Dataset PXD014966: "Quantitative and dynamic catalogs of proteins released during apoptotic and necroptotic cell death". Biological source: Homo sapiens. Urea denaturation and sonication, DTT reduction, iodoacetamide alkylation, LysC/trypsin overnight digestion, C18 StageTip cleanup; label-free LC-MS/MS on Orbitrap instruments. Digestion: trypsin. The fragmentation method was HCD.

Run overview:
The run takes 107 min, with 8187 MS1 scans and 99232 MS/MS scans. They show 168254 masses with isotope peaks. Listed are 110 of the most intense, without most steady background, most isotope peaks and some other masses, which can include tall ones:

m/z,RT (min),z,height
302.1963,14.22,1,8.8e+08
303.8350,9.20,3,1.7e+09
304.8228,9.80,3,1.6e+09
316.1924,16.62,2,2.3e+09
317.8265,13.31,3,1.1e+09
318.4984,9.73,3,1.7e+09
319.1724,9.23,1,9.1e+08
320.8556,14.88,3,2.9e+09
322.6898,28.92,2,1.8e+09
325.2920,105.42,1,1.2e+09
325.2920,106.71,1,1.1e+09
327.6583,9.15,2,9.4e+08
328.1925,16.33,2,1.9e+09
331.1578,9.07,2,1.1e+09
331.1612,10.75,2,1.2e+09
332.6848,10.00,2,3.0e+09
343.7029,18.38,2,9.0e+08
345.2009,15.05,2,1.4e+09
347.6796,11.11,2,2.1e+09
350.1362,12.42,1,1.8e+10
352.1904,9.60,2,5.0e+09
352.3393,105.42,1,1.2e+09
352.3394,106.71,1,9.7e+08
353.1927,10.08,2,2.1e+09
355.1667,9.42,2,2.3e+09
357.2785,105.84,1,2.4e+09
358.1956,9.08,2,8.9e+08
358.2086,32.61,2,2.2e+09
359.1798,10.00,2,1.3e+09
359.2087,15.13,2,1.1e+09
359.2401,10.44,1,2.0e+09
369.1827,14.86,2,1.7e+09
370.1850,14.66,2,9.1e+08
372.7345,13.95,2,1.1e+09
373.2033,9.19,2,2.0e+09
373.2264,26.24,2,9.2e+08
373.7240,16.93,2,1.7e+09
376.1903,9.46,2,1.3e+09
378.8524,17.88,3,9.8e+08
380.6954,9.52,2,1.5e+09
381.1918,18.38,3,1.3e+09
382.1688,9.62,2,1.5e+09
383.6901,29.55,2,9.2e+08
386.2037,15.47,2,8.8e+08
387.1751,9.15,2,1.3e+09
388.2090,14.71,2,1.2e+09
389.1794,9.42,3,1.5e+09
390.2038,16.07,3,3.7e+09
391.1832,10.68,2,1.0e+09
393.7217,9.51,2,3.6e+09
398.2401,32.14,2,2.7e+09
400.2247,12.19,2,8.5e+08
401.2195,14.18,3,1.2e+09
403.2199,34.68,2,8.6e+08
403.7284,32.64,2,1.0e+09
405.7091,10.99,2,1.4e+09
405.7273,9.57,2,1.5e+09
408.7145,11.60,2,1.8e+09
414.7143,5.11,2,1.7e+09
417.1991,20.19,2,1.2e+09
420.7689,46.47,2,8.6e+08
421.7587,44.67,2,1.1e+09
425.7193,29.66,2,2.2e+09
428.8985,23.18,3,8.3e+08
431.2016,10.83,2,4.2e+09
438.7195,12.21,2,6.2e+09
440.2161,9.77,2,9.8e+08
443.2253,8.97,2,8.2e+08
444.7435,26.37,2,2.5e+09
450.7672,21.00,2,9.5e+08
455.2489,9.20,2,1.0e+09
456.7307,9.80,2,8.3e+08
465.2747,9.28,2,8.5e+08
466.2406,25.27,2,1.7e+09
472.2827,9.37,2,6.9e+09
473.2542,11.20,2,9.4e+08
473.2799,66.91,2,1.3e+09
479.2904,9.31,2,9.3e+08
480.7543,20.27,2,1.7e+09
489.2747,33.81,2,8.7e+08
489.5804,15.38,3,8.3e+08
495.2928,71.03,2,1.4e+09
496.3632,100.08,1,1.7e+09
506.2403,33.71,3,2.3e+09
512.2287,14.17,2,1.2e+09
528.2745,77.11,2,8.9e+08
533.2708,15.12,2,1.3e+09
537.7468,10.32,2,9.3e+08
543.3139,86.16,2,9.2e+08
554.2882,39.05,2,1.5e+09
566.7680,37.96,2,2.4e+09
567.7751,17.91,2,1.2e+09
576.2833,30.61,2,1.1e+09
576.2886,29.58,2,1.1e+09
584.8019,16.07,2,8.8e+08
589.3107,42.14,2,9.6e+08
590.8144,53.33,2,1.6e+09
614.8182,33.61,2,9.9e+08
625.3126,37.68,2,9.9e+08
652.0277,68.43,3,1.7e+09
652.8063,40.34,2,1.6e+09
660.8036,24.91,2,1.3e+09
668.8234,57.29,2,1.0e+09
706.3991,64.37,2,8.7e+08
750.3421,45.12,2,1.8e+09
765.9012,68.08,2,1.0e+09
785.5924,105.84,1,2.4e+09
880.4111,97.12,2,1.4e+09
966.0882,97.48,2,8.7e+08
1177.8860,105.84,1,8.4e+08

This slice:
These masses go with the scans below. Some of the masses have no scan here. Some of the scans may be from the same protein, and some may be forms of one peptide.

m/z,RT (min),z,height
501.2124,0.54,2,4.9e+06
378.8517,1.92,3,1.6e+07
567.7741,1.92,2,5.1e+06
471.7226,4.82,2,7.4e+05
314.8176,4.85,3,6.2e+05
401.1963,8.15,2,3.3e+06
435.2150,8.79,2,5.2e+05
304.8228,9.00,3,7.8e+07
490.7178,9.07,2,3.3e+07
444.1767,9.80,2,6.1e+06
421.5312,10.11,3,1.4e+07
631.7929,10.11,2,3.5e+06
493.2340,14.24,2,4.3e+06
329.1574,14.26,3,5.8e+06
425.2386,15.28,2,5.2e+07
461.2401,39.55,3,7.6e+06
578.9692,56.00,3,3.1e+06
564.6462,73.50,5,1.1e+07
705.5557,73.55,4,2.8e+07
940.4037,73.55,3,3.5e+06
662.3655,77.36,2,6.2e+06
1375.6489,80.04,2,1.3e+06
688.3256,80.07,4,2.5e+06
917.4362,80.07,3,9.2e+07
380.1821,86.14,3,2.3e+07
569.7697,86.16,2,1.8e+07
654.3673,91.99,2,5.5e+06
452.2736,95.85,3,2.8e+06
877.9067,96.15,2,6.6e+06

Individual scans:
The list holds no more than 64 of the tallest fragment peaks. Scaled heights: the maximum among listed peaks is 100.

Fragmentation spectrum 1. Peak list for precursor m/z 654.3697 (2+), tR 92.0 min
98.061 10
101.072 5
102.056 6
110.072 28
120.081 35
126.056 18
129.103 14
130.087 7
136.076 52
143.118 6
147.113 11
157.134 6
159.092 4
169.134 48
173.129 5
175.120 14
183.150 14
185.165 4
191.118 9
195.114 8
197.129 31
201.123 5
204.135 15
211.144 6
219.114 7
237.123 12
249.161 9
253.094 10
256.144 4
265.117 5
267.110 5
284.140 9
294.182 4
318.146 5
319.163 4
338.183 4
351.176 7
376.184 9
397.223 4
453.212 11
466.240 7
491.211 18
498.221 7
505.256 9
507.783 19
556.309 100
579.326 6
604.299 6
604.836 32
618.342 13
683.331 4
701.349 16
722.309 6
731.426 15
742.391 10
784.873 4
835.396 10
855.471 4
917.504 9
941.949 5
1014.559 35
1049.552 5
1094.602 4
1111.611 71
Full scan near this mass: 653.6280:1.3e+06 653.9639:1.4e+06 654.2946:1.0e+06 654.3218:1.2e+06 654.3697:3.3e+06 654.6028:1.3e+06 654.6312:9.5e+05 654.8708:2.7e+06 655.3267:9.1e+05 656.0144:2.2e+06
ID: VPPPWLIAMQR, 99%
Fragment annotation: y(1) (175.12), y(4) (505.26), y(5) (618.34), y(6) (731.43), y(7) (917.50), y(8) (1014.56), y(8)(2+) (507.78), y(9) (1111.61), y(9)(2+) (556.31), y(10)(2+) (604.84), b(2) (197.13), b(3) (294.18), a(2) (169.13), int. PP (195.11), int. PW-CO (256.14), int. PW (284.14), int. PWL (397.22), Q immonium (101.07), W immonium (159.09)

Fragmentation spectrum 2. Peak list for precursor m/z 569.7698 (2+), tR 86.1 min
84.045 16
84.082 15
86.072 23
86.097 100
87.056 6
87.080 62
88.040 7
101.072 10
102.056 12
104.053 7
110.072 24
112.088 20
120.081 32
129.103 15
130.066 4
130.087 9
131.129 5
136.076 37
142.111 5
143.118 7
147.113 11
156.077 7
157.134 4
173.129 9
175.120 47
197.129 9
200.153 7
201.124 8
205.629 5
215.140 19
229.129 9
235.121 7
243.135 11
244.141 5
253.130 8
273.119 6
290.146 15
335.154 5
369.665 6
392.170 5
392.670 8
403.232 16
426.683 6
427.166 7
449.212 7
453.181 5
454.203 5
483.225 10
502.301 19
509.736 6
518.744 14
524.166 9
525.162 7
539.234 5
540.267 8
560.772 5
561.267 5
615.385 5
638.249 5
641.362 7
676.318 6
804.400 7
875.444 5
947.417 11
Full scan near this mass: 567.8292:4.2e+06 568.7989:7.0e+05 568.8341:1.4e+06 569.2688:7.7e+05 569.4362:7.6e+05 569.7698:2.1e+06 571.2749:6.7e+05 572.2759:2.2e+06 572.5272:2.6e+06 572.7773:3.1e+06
ID: EIIDLVLDR plus an iron(III) ion in place of three protons (+52.911 Da), site not determined, 90%
Fragment annotation: y(1) (175.12), y(2) (290.15), y(3) (403.23), y(4) (502.30), y(5) (615.39), y(6)(2+) (392.17), b(2) (243.14), y(2)-NH3 (273.12), a(1) (102.06), a(2) (215.14), precursor-H2O(2+) (560.77), E-H2O immonium (84.05), L/I immonium (86.10), D immonium (88.04), R-NH3 immonium (112.09)

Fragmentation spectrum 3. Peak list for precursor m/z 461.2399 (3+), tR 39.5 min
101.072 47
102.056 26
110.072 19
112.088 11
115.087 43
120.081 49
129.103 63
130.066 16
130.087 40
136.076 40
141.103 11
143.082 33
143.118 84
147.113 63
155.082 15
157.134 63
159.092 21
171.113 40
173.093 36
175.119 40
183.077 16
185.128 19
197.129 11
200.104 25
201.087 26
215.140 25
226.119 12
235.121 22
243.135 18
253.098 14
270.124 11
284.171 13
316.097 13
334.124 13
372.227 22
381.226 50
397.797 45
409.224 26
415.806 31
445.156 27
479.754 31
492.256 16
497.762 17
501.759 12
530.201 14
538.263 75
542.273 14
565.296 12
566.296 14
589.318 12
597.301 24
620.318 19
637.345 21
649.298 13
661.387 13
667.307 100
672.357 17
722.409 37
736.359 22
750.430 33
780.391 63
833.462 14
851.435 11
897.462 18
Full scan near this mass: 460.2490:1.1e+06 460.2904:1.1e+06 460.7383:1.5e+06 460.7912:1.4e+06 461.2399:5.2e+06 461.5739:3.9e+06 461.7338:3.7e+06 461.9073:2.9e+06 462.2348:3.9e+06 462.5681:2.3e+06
ID: VAQWM[Oxidation]IQQPHK, 99%
Fragment annotation: y(1) (147.11), y(2) (284.17), y(3) (381.23), y(5) (637.35), y(6) (750.43), y(7) (897.46), y(8)(2+) (542.27), b(2) (171.11), y(1)-H2O (129.10), y(1)-NH3 (130.09), y(4)-NH3 (492.26), y(5)-NH3 (620.32), y(7)-CH4SO (833.46), a(2) (143.12), Q immonium (101.07), H immonium (110.07), W immonium (159.09)

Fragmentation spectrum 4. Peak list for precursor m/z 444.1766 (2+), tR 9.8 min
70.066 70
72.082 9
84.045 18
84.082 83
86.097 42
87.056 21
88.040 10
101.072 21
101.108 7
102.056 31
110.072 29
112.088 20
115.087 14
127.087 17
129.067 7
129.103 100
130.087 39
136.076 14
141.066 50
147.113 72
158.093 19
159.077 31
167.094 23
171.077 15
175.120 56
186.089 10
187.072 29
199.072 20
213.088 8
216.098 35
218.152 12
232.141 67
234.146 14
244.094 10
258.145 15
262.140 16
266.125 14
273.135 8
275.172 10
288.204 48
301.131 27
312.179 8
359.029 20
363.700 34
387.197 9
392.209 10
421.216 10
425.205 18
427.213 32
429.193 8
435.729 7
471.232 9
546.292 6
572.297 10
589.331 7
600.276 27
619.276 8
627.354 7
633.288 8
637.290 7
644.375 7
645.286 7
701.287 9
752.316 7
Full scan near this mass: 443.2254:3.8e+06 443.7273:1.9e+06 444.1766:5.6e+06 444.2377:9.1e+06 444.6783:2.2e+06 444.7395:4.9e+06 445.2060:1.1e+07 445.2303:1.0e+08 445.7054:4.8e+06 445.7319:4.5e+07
ID: ADEM[Oxidation]YDK, 98%
Fragment annotation: y(1) (147.11), y(2) (262.14), y(3) (425.21), y(5) (701.29), b(2) (187.07), y(1)-H2O (129.10), y(1)-NH3 (130.09), y(6)-CH4SO (752.32), a(2) (159.08), E-H2O immonium (84.05), K-NH3 immonium (84.08), D immonium (88.04), K immonium (101.11), E immonium (102.06), Y immonium (136.08)

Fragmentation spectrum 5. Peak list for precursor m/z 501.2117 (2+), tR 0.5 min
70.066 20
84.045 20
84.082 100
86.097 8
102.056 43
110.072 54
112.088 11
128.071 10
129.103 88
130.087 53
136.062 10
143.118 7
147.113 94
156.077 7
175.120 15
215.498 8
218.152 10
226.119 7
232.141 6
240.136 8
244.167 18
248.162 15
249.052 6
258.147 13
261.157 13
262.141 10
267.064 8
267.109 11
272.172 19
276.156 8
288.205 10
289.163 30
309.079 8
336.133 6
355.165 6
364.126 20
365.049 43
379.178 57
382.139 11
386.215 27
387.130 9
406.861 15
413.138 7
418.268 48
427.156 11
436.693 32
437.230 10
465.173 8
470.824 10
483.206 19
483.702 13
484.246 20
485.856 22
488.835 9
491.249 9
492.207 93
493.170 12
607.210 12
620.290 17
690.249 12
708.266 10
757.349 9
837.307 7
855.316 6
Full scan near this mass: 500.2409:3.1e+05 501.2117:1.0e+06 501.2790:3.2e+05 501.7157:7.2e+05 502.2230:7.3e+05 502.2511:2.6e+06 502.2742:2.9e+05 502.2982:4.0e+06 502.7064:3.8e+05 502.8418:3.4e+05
ID: EDHENTEK, 99%
Fragment annotation: y(1) (147.11), y(2) (276.16), y(4) (491.25), y(5) (620.29), y(6) (757.35), y(6)(2+) (379.18), y(7)(2+) (436.69), b(3) (382.14), b(7) (855.32), y(1)-H2O (129.10), y(1)-NH3 (130.09), y(2)-H2O (258.15), b(3)-H2O (364.13), b(4)-H2O (493.17), b(5)-H2O (607.21), b(6)-H2O (708.27), b(7)-H2O (837.31), a(1) (102.06), precursor-H2O(2+) (492.21), int. HE (267.11), E-H2O immonium (84.05), K-NH3 immonium (84.08), H immonium (110.07)

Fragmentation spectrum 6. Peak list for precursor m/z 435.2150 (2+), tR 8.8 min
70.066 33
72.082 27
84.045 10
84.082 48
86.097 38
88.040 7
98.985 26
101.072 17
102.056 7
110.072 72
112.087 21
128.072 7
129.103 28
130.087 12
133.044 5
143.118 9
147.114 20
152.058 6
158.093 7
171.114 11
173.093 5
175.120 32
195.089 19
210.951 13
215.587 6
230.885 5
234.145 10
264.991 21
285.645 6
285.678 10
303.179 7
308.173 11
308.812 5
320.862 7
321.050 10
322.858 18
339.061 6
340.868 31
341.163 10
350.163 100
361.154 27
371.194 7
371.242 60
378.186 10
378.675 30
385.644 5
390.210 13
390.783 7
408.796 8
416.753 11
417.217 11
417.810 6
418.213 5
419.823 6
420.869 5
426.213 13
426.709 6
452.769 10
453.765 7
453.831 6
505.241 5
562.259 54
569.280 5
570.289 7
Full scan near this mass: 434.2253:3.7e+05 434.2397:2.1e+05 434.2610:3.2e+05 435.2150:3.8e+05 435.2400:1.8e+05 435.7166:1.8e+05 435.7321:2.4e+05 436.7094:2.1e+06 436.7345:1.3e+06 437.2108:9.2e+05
ID: LGHGDTNR, 99%
Fragment annotation: y(1) (175.12), y(3) (390.21), y(4) (505.24), y(5) (562.26), y(6)(2+) (350.16), y(7)(2+) (378.68), b(2) (171.11), b(3) (308.17), y(1)-NH3 (158.09), y(6)-H2O(2+) (341.16), a(2) (143.12), precursor-H2O(2+) (426.21), precursor-NH3(2+) (426.71), L/I immonium (86.10), D immonium (88.04), H immonium (110.07), R-NH3 immonium (112.09)

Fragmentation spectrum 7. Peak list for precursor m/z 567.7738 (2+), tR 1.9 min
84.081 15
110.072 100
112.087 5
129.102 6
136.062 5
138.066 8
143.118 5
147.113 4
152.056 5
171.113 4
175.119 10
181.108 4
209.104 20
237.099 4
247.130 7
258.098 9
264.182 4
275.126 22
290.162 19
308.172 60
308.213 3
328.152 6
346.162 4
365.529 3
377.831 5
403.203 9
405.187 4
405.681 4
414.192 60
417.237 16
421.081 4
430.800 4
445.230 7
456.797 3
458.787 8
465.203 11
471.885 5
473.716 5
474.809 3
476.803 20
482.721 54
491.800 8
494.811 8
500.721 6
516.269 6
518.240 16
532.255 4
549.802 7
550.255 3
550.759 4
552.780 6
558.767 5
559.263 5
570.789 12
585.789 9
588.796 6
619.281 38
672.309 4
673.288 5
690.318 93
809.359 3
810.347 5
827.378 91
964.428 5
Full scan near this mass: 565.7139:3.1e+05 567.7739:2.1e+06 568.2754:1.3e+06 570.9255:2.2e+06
ID: VAHHASENNR, 99%
Fragment annotation: y(1) (175.12), y(3) (403.20), y(5) (619.28), y(6) (690.32), y(7) (827.38), y(7)(2+) (414.19), y(8) (964.43), y(8)(2+) (482.72), y(9)(2+) (518.24), b(2) (171.11), b(3) (308.17), b(4) (445.23), b(5) (516.27), y(6)-H2O (672.31), y(6)-NH3 (673.29), y(7)-H2O (809.36), y(7)-NH3 (810.35), y(7)-H2O(2+) (405.19), y(7)-NH3(2+) (405.68), y(8)-H2O(2+) (473.72), b(3)-H2O (290.16), a(2) (143.12), a(4) (417.24), precursor-H2O(2+) (558.77), precursor-NH3(2+) (559.26), int. AH-CO (181.11), int. AH (209.10), int. HH-CO (247.13), int. HH (275.13), int. AHH (346.16), H immonium (110.07), R-NH3 immonium (112.09)

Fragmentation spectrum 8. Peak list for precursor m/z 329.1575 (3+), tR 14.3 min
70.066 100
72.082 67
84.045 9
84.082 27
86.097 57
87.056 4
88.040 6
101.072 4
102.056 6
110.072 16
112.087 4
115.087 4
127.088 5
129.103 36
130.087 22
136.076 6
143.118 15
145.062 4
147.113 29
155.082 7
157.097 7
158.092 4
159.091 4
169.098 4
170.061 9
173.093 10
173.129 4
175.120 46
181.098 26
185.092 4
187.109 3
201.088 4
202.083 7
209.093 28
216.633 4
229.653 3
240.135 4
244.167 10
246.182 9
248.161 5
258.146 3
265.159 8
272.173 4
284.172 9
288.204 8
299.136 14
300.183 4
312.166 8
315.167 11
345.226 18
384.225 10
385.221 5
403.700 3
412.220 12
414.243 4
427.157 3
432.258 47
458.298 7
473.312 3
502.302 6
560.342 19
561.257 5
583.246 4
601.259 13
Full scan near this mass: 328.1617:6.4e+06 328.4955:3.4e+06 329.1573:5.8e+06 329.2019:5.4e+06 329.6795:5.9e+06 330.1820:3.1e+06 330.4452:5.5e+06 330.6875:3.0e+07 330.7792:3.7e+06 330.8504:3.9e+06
ID: VDGLSDDHK, 90%
Fragment annotation: y(1) (147.11), y(2) (284.17), y(5) (601.26), y(1)-H2O (129.10), y(1)-NH3 (130.09), y(5)-H2O (583.25), a(2) (187.11), int. GLS-H2O (240.14), int. GLS (258.15), V immonium (72.08), K-NH3 immonium (84.08), L/I immonium (86.10), D immonium (88.04), H immonium (110.07)

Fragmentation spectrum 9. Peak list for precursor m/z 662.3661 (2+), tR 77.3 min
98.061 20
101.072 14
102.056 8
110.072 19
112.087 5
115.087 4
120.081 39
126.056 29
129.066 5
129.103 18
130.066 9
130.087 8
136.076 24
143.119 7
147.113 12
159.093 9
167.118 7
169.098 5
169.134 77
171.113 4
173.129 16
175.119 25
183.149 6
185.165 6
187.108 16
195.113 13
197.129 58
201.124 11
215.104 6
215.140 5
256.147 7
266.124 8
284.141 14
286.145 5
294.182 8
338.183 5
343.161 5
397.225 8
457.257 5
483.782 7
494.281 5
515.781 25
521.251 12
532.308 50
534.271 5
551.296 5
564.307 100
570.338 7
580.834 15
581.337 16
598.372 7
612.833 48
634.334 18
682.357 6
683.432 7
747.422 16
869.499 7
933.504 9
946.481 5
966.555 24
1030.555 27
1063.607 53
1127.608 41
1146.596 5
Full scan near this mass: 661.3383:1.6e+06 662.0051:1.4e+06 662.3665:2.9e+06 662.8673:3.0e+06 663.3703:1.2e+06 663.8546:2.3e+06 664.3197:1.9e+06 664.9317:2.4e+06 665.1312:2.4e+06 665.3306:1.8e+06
Relative to scan 1, the neutral mass is about 15.99 Da heavier. The peaks in common include scan 1's b(2), b(3) and y(1). Shifted by that mass: that scan's y(4) to 521.25, y(5) to 634.33, y(6) to 747.42, y(7) to 933.50, y(8) to 1030.56.
ID: VPPPWLIAM[Oxidation]QR, 99%
Fragment annotation: y(1) (175.12), y(4) (521.25), y(5) (634.33), y(6) (747.42), y(7) (933.50), y(8) (1030.56), y(8)(2+) (515.78), y(9) (1127.61), y(9)(2+) (564.31), y(10)(2+) (612.83), b(2) (197.13), b(3) (294.18), y(5)-CH4SO (570.34), y(7)-CH4SO (869.50), y(8)-CH4SO (966.56), y(8)-CH4SO(2+) (483.78), y(9)-CH4SO (1063.61), y(9)-CH4SO(2+) (532.31), y(10)-CH4SO(2+) (580.83), a(2) (169.13), int. PP-CO (167.12), int. PP (195.11), int. PW-CO (256.15), int. PW (284.14), int. PWL (397.23), int. PPWL (494.28), Q immonium (101.07), R-NH3 immonium (112.09), W immonium (159.09), y(10)-CH4SO(2+)+i (581.34)

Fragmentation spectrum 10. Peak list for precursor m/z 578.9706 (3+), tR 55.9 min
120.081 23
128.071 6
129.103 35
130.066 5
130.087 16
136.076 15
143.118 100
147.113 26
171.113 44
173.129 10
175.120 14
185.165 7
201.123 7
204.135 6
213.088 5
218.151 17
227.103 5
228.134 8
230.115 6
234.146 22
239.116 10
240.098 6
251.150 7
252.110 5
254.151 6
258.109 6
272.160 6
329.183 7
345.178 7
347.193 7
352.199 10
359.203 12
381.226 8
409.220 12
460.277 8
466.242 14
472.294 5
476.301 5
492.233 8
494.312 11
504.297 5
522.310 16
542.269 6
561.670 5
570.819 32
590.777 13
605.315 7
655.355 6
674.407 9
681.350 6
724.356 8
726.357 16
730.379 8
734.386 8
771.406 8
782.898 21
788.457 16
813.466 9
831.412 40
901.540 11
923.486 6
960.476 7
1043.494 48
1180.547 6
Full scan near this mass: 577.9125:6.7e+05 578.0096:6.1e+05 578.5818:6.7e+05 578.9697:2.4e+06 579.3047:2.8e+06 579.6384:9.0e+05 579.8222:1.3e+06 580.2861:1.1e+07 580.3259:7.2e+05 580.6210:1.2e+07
ID: AVLGTIHPDPEIEESK, 99%
Fragment annotation: y(1) (147.11), y(2) (234.15), y(4) (492.23), y(5) (605.32), y(7) (831.41), y(9) (1043.49), y(10) (1180.55), y(10)(2+) (590.78), y(13)(2+) (726.36), y(14)(2+) (782.90), b(2) (171.11), y(1)-H2O (129.10), y(1)-NH3 (130.09), y(3)-H2O (345.18), b(7)-H2O (674.41), a(2) (143.12), int. PD (213.09), int. PE (227.10), int. IH (251.15), int. LGT-H2O (254.15), int. LGT (272.16), int. TIH (352.20), int. GTIH (409.22)
Probable co-eluting peptide: QEINTLLEAK, 2+, precursor 579.82. Ions: y(2) (218.15), b(2) (258.11), y(3) (347.19), y(4) (460.28), y(7) (788.46), y(8) (901.54)

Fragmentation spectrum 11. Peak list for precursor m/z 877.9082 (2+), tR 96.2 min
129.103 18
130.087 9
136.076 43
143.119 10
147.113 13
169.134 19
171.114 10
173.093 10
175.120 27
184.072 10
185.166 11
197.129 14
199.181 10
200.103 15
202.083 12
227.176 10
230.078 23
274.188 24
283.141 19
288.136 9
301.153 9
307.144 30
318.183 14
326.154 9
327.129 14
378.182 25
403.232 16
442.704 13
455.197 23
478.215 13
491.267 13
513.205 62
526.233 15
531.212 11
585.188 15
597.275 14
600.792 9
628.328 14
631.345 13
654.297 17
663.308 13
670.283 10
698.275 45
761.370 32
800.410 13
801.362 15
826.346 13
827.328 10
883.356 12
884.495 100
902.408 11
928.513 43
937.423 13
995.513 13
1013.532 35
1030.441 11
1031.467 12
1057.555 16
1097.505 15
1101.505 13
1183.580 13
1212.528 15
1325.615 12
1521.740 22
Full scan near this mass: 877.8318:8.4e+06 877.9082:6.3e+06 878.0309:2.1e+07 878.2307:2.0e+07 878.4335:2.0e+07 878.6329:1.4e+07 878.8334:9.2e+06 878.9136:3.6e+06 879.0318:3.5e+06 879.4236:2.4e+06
ID: AVFVDLEPTVIDEVR and an iron(III) ion in place of three protons (+52.911 Da), position not fixed by the fragments, 90%
Fragment annotation: y(1) (175.12), y(2) (274.19), y(3) (403.23), y(5) (631.35), y(8) (928.51), y(9) (1057.56), b(2) (171.11), b(3) (318.18), b(5) (585.19), b(6) (698.28), a(2) (143.12), a(6) (670.28)

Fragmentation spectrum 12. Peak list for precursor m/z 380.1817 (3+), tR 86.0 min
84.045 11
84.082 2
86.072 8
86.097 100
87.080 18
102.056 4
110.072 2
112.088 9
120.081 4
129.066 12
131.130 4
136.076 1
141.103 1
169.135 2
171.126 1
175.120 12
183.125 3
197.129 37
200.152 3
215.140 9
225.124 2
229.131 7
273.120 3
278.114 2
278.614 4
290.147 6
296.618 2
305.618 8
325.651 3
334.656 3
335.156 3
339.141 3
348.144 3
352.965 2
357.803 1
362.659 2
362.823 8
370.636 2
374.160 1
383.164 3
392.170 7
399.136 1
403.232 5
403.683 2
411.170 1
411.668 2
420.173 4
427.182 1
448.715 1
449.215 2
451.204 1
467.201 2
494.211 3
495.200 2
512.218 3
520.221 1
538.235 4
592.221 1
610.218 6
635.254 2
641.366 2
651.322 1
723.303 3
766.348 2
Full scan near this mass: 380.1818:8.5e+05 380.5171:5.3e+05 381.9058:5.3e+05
ID: EIIDLVLDR plus an iron(III) ion in place of three protons (+52.911 Da), site not determined, 40%
Fragment annotation: y(1) (175.12), y(2) (290.15), y(3) (403.23), y(6)(2+) (392.17), y(7)(2+) (448.72), y(2)-NH3 (273.12), y(6)-H2O(2+) (383.16), b(2)-H2O (225.12), a(1) (102.06), a(2) (215.14), E-H2O immonium (84.05), L/I immonium (86.10), R-NH3 immonium (112.09)

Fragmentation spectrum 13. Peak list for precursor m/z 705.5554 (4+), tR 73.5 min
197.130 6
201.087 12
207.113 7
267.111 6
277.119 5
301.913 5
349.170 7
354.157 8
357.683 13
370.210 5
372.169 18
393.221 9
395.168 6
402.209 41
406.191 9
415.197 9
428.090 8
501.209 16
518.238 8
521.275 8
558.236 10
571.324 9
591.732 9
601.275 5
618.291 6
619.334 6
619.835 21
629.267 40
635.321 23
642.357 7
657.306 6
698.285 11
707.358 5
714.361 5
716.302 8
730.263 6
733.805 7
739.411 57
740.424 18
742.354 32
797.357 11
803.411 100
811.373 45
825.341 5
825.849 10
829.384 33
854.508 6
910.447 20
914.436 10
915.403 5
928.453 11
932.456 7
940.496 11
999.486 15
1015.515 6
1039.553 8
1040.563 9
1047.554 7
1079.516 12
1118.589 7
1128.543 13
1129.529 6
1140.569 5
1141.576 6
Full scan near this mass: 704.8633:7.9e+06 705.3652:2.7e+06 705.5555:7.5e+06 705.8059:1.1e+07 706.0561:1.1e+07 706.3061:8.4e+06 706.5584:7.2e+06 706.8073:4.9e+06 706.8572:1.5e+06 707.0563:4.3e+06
ID: AYHEQLSVAEITNAC[Carbamidomethyl]FEPANQM[Oxidation]VK + an iron(III) ion in place of three protons (+52.911 Da) (site open), 90%
Fragment annotation: y(3) (393.22), y(4) (521.28), y(5) (635.32), y(7) (803.41), y(7)(2+) (402.21), y(8) (932.46), y(9) (1079.52), b(3) (372.17), b(4) (501.21), b(5) (629.27), b(6) (742.35), b(7) (829.38), b(7)(2+) (415.20), b(8) (928.45), b(9) (999.49), b(12)(2+) (698.29), y(5)-CH4SO (571.32), y(5)-NH3 (618.29), y(6)-CH4SO (642.36), y(7)-CH4SO (739.41), y(7)-CH4SO(2+) (370.21), y(8)-H2O (914.44), b(3)-H2O (354.16), b(7)-H2O (811.37), b(7)-H2O(2+) (406.19), b(8)-H2O (910.45), a(2) (207.11), a(5) (601.28), a(6) (714.36), int. HE (267.11), int. FE (277.12), int. HEQ (395.17), int. YHEQ (558.24), int. PANQM[Oxidation]V (657.31)

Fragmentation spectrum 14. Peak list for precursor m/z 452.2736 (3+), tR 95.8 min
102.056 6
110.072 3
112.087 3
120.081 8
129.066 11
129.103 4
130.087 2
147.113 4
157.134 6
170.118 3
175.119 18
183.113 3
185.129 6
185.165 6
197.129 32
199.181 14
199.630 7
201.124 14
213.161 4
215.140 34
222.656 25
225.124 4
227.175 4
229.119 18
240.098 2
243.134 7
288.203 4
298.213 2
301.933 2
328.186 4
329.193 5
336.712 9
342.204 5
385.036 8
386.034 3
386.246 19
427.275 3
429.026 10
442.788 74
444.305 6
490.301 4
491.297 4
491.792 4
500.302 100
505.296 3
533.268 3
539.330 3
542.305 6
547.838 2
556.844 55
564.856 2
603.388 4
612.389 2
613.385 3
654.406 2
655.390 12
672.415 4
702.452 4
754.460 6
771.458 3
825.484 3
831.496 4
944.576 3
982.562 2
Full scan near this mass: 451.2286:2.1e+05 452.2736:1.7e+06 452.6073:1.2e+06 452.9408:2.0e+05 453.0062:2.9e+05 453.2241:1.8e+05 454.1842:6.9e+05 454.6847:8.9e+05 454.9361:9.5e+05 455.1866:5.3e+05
Relative to scan 2, this peptide measures about 216.27 Da heavier. The peaks in common include scan 2's b(2) and y(1). Shifted by that mass, divided by the ion's charge: scan 2's y(6)(2+) to 500.30 (y(8)(2+) here).
ID: EIIDLVLDRIR, 99%
Fragment annotation: y(1) (175.12), y(2) (288.20), y(3) (444.31), y(3)(2+) (222.66), y(5) (672.42), y(5)(2+) (336.71), y(6)(2+) (386.25), y(7)(2+) (442.79), y(8)(2+) (500.30), y(9)(2+) (556.84), y(10)(2+) (613.39), b(2) (243.13), y(3)-NH3 (427.28), y(4)-NH3 (542.31), y(5)-H2O (654.41), y(5)-NH3 (655.39), y(6)-NH3 (754.46), y(8)-NH3 (982.56), y(8)-H2O(2+) (491.30), y(8)-NH3(2+) (491.79), y(9)-H2O(2+) (547.84), b(2)-H2O (225.12), a(1) (102.06), a(2) (215.14), int. LV-CO (185.17), int. ID-CO (201.12), int. LV (213.16), int. ID (229.12), int. DLV (328.19), int. IID (342.20), R-NH3 immonium (112.09)
Probable co-eluting peptide: LIALLEVLSQKK, 3+, precursor 452.29. Ions: y(1) (147.11), b(2) (227.18), b(3) (298.21), y(4) (490.30), y(6) (702.45), y(7) (831.50), y(8) (944.58)

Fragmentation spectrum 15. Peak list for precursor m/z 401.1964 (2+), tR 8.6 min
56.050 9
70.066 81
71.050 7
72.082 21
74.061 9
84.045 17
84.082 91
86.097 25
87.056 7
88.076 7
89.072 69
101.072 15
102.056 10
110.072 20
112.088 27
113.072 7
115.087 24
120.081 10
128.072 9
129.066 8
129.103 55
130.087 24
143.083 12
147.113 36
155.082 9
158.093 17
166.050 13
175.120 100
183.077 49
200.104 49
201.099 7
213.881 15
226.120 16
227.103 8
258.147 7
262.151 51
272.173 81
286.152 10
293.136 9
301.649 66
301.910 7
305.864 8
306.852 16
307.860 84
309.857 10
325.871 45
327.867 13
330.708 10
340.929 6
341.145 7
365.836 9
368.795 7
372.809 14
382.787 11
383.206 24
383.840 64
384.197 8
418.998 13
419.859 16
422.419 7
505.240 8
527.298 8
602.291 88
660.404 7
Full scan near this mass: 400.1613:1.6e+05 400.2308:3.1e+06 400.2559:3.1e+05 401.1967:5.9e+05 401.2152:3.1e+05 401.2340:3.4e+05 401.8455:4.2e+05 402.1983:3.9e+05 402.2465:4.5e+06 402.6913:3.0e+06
ID: AQPQDSR, 80%
Fragment annotation: y(1) (175.12), y(2) (262.15), y(4) (505.24), y(5) (602.29), y(5)(2+) (301.65), b(2) (200.10), y(1)-NH3 (158.09), y(5)-NH3(2+) (293.14), b(2)-NH3 (183.08), int. PQD (341.15), P immonium (70.07), Q-NH3 immonium (84.05), Q immonium (101.07), R-NH3 immonium (112.09)

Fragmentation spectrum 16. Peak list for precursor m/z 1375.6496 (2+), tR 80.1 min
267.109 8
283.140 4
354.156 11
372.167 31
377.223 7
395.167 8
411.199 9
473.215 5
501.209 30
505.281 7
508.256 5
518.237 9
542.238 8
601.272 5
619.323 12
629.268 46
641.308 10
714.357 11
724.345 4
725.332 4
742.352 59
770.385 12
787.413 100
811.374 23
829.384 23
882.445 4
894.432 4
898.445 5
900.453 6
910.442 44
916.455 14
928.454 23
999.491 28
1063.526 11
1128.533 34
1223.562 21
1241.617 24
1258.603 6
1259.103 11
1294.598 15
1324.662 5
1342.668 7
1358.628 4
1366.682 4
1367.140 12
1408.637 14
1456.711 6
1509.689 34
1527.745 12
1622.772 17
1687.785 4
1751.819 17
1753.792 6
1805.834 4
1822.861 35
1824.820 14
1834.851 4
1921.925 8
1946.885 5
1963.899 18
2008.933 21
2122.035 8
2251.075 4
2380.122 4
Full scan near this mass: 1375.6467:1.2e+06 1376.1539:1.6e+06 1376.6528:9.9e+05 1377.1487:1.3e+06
Compared with scan 13, this peptide measures about 68.91 Da lighter. Shared peaks include that scan's b(3), b(4), b(5), b(6), b(7), b(8) and b(9).
ID: AYHEQLSVAEITNAC[Carbamidomethyl]FEPANQMVK, 99%
Fragment annotation: y(3) (377.22), y(4) (505.28), y(5) (619.32), y(7) (787.41), y(8) (916.46), y(9) (1063.53), y(10) (1223.56), y(11) (1294.60), y(12) (1408.64), y(13) (1509.69), y(14) (1622.77), y(15) (1751.82), y(16) (1822.86), y(17) (1921.93), y(18) (2008.93), y(19) (2122.04), y(22)(2+) (1258.60), b(3) (372.17), b(4) (501.21), b(5) (629.27), b(6) (742.35), b(7) (829.38), b(8) (928.45), b(9) (999.49), b(10) (1128.53), b(11) (1241.62), b(12) (1342.67), b(13) (1456.71), b(14) (1527.75), b(15) (1687.79), b(16) (1834.85), b(17) (1963.90), y(7)-NH3 (770.39), y(8)-H2O (898.45), y(16)-NH3 (1805.83), b(3)-H2O (354.16), b(6)-H2O (724.35), b(6)-NH3 (725.33), b(7)-H2O (811.37), b(8)-H2O (910.44), b(12)-H2O (1324.66), a(4) (473.22), a(5) (601.27), a(6) (714.36), a(8) (900.45), precursor-NH3(2+) (1367.14), int. HE (267.11), int. PAN (283.14), int. HEQ (395.17), int. PANQ (411.20), int. HEQL (508.26), int. PANQM (542.24), int. PANQMV (641.31), y(22)(2+)+i (1259.10)

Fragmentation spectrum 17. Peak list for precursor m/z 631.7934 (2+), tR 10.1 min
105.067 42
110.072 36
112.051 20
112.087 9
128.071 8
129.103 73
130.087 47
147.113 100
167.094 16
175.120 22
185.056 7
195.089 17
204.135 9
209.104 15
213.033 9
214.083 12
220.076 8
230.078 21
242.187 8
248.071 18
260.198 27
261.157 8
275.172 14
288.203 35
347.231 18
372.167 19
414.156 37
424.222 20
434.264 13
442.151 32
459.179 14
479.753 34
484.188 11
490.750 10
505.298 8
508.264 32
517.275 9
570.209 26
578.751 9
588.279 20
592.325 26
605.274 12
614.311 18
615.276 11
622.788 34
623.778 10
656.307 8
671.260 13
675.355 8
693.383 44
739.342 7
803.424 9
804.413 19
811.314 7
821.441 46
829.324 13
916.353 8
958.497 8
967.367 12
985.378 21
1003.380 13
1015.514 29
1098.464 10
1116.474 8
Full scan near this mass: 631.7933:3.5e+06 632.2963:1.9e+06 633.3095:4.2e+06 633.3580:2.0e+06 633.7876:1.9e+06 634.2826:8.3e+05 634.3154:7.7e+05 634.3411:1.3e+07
ID: SC[Carbamidomethyl]GHQTSASSLK, 99%
Fragment annotation: y(1) (147.11), y(2) (260.20), y(3) (347.23), y(4) (434.26), y(5) (505.30), y(6) (592.33), y(7) (693.38), y(8) (821.44), y(9) (958.50), y(9)(2+) (479.75), y(10) (1015.51), y(10)(2+) (508.26), y(11)(2+) (588.28), b(2) (248.07), b(4) (442.15), b(5) (570.21), b(6) (671.26), b(8) (829.32), b(9) (916.35), b(10) (1003.38), b(11) (1116.47), y(1)-H2O (129.10), y(1)-NH3 (130.09), y(2)-H2O (242.19), y(8)-H2O (803.42), y(8)-NH3 (804.41), b(8)-H2O (811.31), b(10)-H2O (985.38), b(11)-H2O (1098.46), a(2) (220.08), a(4) (414.16), precursor-H2O(2+) (622.79), int. GH-CO (167.09), int. GH (195.09), H immonium (110.07)

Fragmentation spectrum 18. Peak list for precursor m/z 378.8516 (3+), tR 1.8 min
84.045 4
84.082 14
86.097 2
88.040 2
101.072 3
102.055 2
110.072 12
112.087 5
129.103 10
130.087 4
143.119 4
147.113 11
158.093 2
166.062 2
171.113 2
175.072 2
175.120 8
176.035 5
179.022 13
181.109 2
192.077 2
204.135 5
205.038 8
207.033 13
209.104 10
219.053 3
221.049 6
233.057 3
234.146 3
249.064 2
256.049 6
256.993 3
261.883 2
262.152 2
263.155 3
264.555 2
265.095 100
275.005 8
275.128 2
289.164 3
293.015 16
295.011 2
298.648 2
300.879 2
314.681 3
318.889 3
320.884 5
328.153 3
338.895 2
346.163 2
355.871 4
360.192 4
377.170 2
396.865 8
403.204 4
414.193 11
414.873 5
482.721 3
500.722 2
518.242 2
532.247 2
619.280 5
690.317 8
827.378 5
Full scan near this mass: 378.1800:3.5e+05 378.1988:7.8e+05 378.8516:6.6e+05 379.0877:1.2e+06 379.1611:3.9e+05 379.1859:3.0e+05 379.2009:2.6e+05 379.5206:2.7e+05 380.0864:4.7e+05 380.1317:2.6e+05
The same neutral mass as scan 7, at another charge and at about the same time. The peaks in common include that scan's y(1), y(3), y(5), y(6), y(7), y(7)(2+), y(8)(2+) and y(9)(2+).
ID: VAHHASENNR, 99%
Fragment annotation: y(1) (175.12), y(2) (289.16), y(3) (403.20), y(4) (532.25), y(5) (619.28), y(6) (690.32), y(7) (827.38), y(7)(2+) (414.19), y(8)(2+) (482.72), y(9)(2+) (518.24), b(2) (171.11), y(1)-NH3 (158.09), a(2) (143.12), E-H2O immonium (84.05), E immonium (102.06), H immonium (110.07), R-NH3 immonium (112.09)

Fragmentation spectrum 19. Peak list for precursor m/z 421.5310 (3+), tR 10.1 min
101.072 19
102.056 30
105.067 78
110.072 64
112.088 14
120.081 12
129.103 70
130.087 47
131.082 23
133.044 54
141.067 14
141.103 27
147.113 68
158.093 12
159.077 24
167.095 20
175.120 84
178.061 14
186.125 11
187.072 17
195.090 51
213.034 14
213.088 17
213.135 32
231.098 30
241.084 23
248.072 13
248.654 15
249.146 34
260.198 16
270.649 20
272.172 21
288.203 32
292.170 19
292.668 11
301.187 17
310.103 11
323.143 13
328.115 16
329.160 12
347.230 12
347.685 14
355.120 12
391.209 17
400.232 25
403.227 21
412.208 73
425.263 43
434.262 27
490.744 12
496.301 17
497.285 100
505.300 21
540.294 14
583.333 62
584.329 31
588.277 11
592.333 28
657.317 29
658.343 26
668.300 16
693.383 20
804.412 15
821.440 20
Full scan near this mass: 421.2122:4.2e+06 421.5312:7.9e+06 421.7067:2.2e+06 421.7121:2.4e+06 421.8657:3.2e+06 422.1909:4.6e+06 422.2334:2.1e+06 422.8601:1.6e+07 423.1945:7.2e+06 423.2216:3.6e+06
Same neutral mass as scan 17, at another charge and at about the same time. Shared peaks include scan 17's y(2), y(3), y(4), y(5), y(6), y(7), y(8) and y(11)(2+).
ID: SC[Carbamidomethyl]GHQTSASSLK, 99%
Fragment annotation: y(1) (147.11), y(2) (260.20), y(3) (347.23), y(4) (434.26), y(5) (505.30), y(6) (592.33), y(7) (693.38), y(8) (821.44), y(11)(2+) (588.28), b(2) (248.07), y(1)-H2O (129.10), y(1)-NH3 (130.09), y(8)-NH3 (804.41), int. C[Carbamidomethyl]GH (355.12), Q immonium (101.07), H immonium (110.07), C(cam) immonium (133.04)

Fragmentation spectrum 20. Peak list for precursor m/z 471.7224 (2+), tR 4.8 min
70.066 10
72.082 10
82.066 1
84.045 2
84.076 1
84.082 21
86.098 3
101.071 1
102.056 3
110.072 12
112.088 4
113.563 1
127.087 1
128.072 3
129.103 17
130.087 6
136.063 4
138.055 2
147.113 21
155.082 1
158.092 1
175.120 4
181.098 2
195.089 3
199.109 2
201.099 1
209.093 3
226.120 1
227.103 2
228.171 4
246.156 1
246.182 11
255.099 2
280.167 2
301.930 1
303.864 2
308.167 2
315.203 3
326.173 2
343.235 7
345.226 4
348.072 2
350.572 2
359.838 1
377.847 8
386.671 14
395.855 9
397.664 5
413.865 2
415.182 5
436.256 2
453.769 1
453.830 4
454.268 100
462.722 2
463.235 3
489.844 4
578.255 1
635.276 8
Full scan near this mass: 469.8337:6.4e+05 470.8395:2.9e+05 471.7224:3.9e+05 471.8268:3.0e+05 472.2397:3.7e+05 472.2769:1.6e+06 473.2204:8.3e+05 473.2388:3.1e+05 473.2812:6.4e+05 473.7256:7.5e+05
ID: LGHGDSNSR, 99%
Fragment annotation: y(1) (175.12), y(5) (578.26), y(6) (635.28), y(7)(2+) (386.67), y(8)(2+) (415.18), y(1)-NH3 (158.09), precursor-H2O(2+) (462.72), L/I immonium (86.10), H immonium (110.07), R-NH3 immonium (112.09)

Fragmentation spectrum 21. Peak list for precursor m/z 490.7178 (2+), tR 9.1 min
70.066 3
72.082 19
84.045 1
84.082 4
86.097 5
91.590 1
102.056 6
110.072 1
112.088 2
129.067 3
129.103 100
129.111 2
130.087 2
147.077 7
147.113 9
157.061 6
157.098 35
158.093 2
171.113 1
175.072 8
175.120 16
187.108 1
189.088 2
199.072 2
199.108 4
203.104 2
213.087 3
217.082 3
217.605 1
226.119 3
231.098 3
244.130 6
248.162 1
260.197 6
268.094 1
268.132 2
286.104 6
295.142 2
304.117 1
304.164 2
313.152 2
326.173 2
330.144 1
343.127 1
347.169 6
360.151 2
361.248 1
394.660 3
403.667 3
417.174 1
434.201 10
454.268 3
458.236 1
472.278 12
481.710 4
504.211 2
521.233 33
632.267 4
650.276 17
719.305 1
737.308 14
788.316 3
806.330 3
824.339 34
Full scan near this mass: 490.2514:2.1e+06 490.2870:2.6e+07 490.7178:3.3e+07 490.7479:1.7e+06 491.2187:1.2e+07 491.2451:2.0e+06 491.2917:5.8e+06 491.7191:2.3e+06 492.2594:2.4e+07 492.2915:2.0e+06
ID: GVSSESSGDR, 99%
Fragment annotation: y(1) (175.12), y(3) (347.17), y(4) (434.20), y(5) (521.23), y(6) (650.28), y(7) (737.31), y(8) (824.34), b(2) (157.10), b(3) (244.13), y(1)-NH3 (158.09), y(3)-NH3 (330.14), y(4)-NH3 (417.17), y(5)-NH3 (504.21), y(6)-H2O (632.27), y(7)-H2O (719.31), y(7)-H2O(2+) (360.15), y(8)-H2O(2+) (403.67), b(3)-H2O (226.12), b(4)-H2O (313.15), a(2) (129.10), precursor-H2O(2+) (481.71), int. SS-CO (147.08), int. SS-H2O (157.06), int. SS (175.07), int. VS (187.11), int. SE-CO (189.09), int. SE-H2O (199.07), int. SE (217.08), int. SSE-H2O (286.10), int. SSE (304.12), V immonium (72.08), E-H2O immonium (84.05), E immonium (102.06), R-NH3 immonium (112.09)

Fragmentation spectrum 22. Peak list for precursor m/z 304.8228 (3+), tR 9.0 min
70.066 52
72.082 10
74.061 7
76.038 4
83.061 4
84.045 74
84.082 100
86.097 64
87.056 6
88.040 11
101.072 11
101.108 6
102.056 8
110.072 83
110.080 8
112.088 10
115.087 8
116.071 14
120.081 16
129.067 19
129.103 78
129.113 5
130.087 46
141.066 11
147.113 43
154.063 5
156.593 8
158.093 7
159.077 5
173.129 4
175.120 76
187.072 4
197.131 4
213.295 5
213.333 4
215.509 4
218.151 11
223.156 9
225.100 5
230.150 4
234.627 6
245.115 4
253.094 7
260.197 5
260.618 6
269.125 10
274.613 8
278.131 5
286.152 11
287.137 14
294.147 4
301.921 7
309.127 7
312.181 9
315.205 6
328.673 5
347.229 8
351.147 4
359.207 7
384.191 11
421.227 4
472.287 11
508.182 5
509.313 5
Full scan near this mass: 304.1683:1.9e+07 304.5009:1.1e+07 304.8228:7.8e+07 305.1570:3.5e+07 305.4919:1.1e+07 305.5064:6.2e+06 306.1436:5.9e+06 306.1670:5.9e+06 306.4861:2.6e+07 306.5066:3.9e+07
ID: QQGDHSLK, 95%
Fragment annotation: y(1) (147.11), y(1)(2+) (74.06), y(2) (260.20), y(3) (347.23), y(6)(2+) (328.67), y(1)-H2O (129.10), y(1)-NH3 (130.09), y(7)-NH3(2+) (384.19), b(5)-H2O(2+) (274.61), a(1) (101.07), a(3) (286.15), Q-NH3 immonium (84.05), K-NH3 immonium (84.08), L/I immonium (86.10), D immonium (88.04), K immonium (101.11), H immonium (110.07)

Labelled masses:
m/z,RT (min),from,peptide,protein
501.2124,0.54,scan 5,EDHENTEK,MIA3
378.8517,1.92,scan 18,VAHHASENNR,ADK
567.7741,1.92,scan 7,VAHHASENNR,ADK
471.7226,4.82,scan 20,LGHGDSNSR,HERC1
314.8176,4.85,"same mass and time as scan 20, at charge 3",LGHGDSNSR,HERC1
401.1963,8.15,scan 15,AQPQDSR (uncertain),"SF3B2, if the peptide is right"
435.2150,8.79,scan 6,LGHGDTNR,HERC1
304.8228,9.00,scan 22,QQGDHSLK,SF3B2
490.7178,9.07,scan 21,GVSSESSGDR,SF3B2
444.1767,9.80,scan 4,ADEM[Oxidation]YDK,TOMM70
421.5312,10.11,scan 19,SC[Carbamidomethyl]GHQTSASSLK,RRAGC
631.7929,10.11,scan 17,SC[Carbamidomethyl]GHQTSASSLK,RRAGC
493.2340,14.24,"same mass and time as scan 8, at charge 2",VDGLSDDHK,RRAGC (or a close relative)
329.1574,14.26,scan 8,VDGLSDDHK,RRAGC (or a close relative)
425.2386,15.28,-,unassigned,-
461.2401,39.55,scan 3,VAQWM[Oxidation]IQQPHK,ADK
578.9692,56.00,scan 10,AVLGTIHPDPEIEESK,MIA3
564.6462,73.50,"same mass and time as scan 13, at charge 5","AYHEQLSVAEITNAC[Carbamidomethyl]FEPANQM[Oxidation]VK plus an iron(III) ion in place of three protons (+52.911 Da), site not determined",TUBA1B (or a close relative)
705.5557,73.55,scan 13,"AYHEQLSVAEITNAC[Carbamidomethyl]FEPANQM[Oxidation]VK and an iron(III) ion in place of three protons (+52.911 Da), position not fixed by the fragments",TUBA1B (or a close relative)
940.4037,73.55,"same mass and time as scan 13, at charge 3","AYHEQLSVAEITNAC[Carbamidomethyl]FEPANQM[Oxidation]VK, carrying an iron(III) ion in place of three protons (+52.911 Da) at an undetermined site",TUBA1B (or a close relative)
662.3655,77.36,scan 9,VPPPWLIAM[Oxidation]QR,SF3B2
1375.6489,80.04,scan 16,AYHEQLSVAEITNAC[Carbamidomethyl]FEPANQMVK,TUBA1B (or a close relative)
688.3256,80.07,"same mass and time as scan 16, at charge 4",AYHEQLSVAEITNAC[Carbamidomethyl]FEPANQMVK,TUBA1B (or a close relative)
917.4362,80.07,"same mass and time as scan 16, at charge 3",AYHEQLSVAEITNAC[Carbamidomethyl]FEPANQMVK,TUBA1B (or a close relative)
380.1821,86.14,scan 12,"EIIDLVLDR, carrying an iron(III) ion in place of three protons (+52.911 Da) at an undetermined site (only a guess)","TUBA1B (or a close relative), if the peptide is right"
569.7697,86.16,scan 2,"EIIDLVLDR, carrying an iron(III) ion in place of three protons (+52.911 Da) at an undetermined site",TUBA1B (or a close relative)
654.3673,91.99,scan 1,VPPPWLIAMQR,SF3B2
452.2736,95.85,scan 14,EIIDLVLDRIR,TUBA1B (or a close relative)
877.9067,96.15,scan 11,AVFVDLEPTVIDEVR with an iron(III) ion in place of three protons (+52.911 Da); the site is not settled,TUBA1B (or a close relative)

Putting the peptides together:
- Scans 1, 9, 21 and 22: 3 peptides of Splicing factor 3B subunit 2 (SF3B2, Q13435). These scans cover residues 166-173, 341-350 and 628-638 of its 895 residues. Scan 15 may belong here too.
- Scans 2, 11, 13, 14 and 16: 4 peptides of Tubulin alpha-1B chain (TUBA1B, P68363). These scans cover residues 65-79, 113-123 and 281-304 of its 451 residues. Each could also come from a close relative. Scan 12 may belong here too.
- Scans 3, 7 and 18: 2 peptides of Adenosine kinase (ADK, P55263). These scans cover residues 89-99 and 199-208 of its 362 residues.
- Scans 5 and 10: 2 peptides of Transport and Golgi organization protein 1 homolog (MIA3, Q5JRA6). These scans cover residues 764-779 and 878-885 of its 1907 residues.
- Scans 6 and 20: 2 peptides of Probable E3 ubiquitin-protein ligase HERC1 (HERC1, Q15751). These scans cover residues 543-551 and 594-601 of its 4861 residues.
- Scans 8, 17 and 19: 2 peptides of Ras-related GTP-binding protein C (RRAGC, Q9HB90). These scans cover residues 180-188 and 376-387 of its 399 residues. 1 of the peptides could also come from a close relative.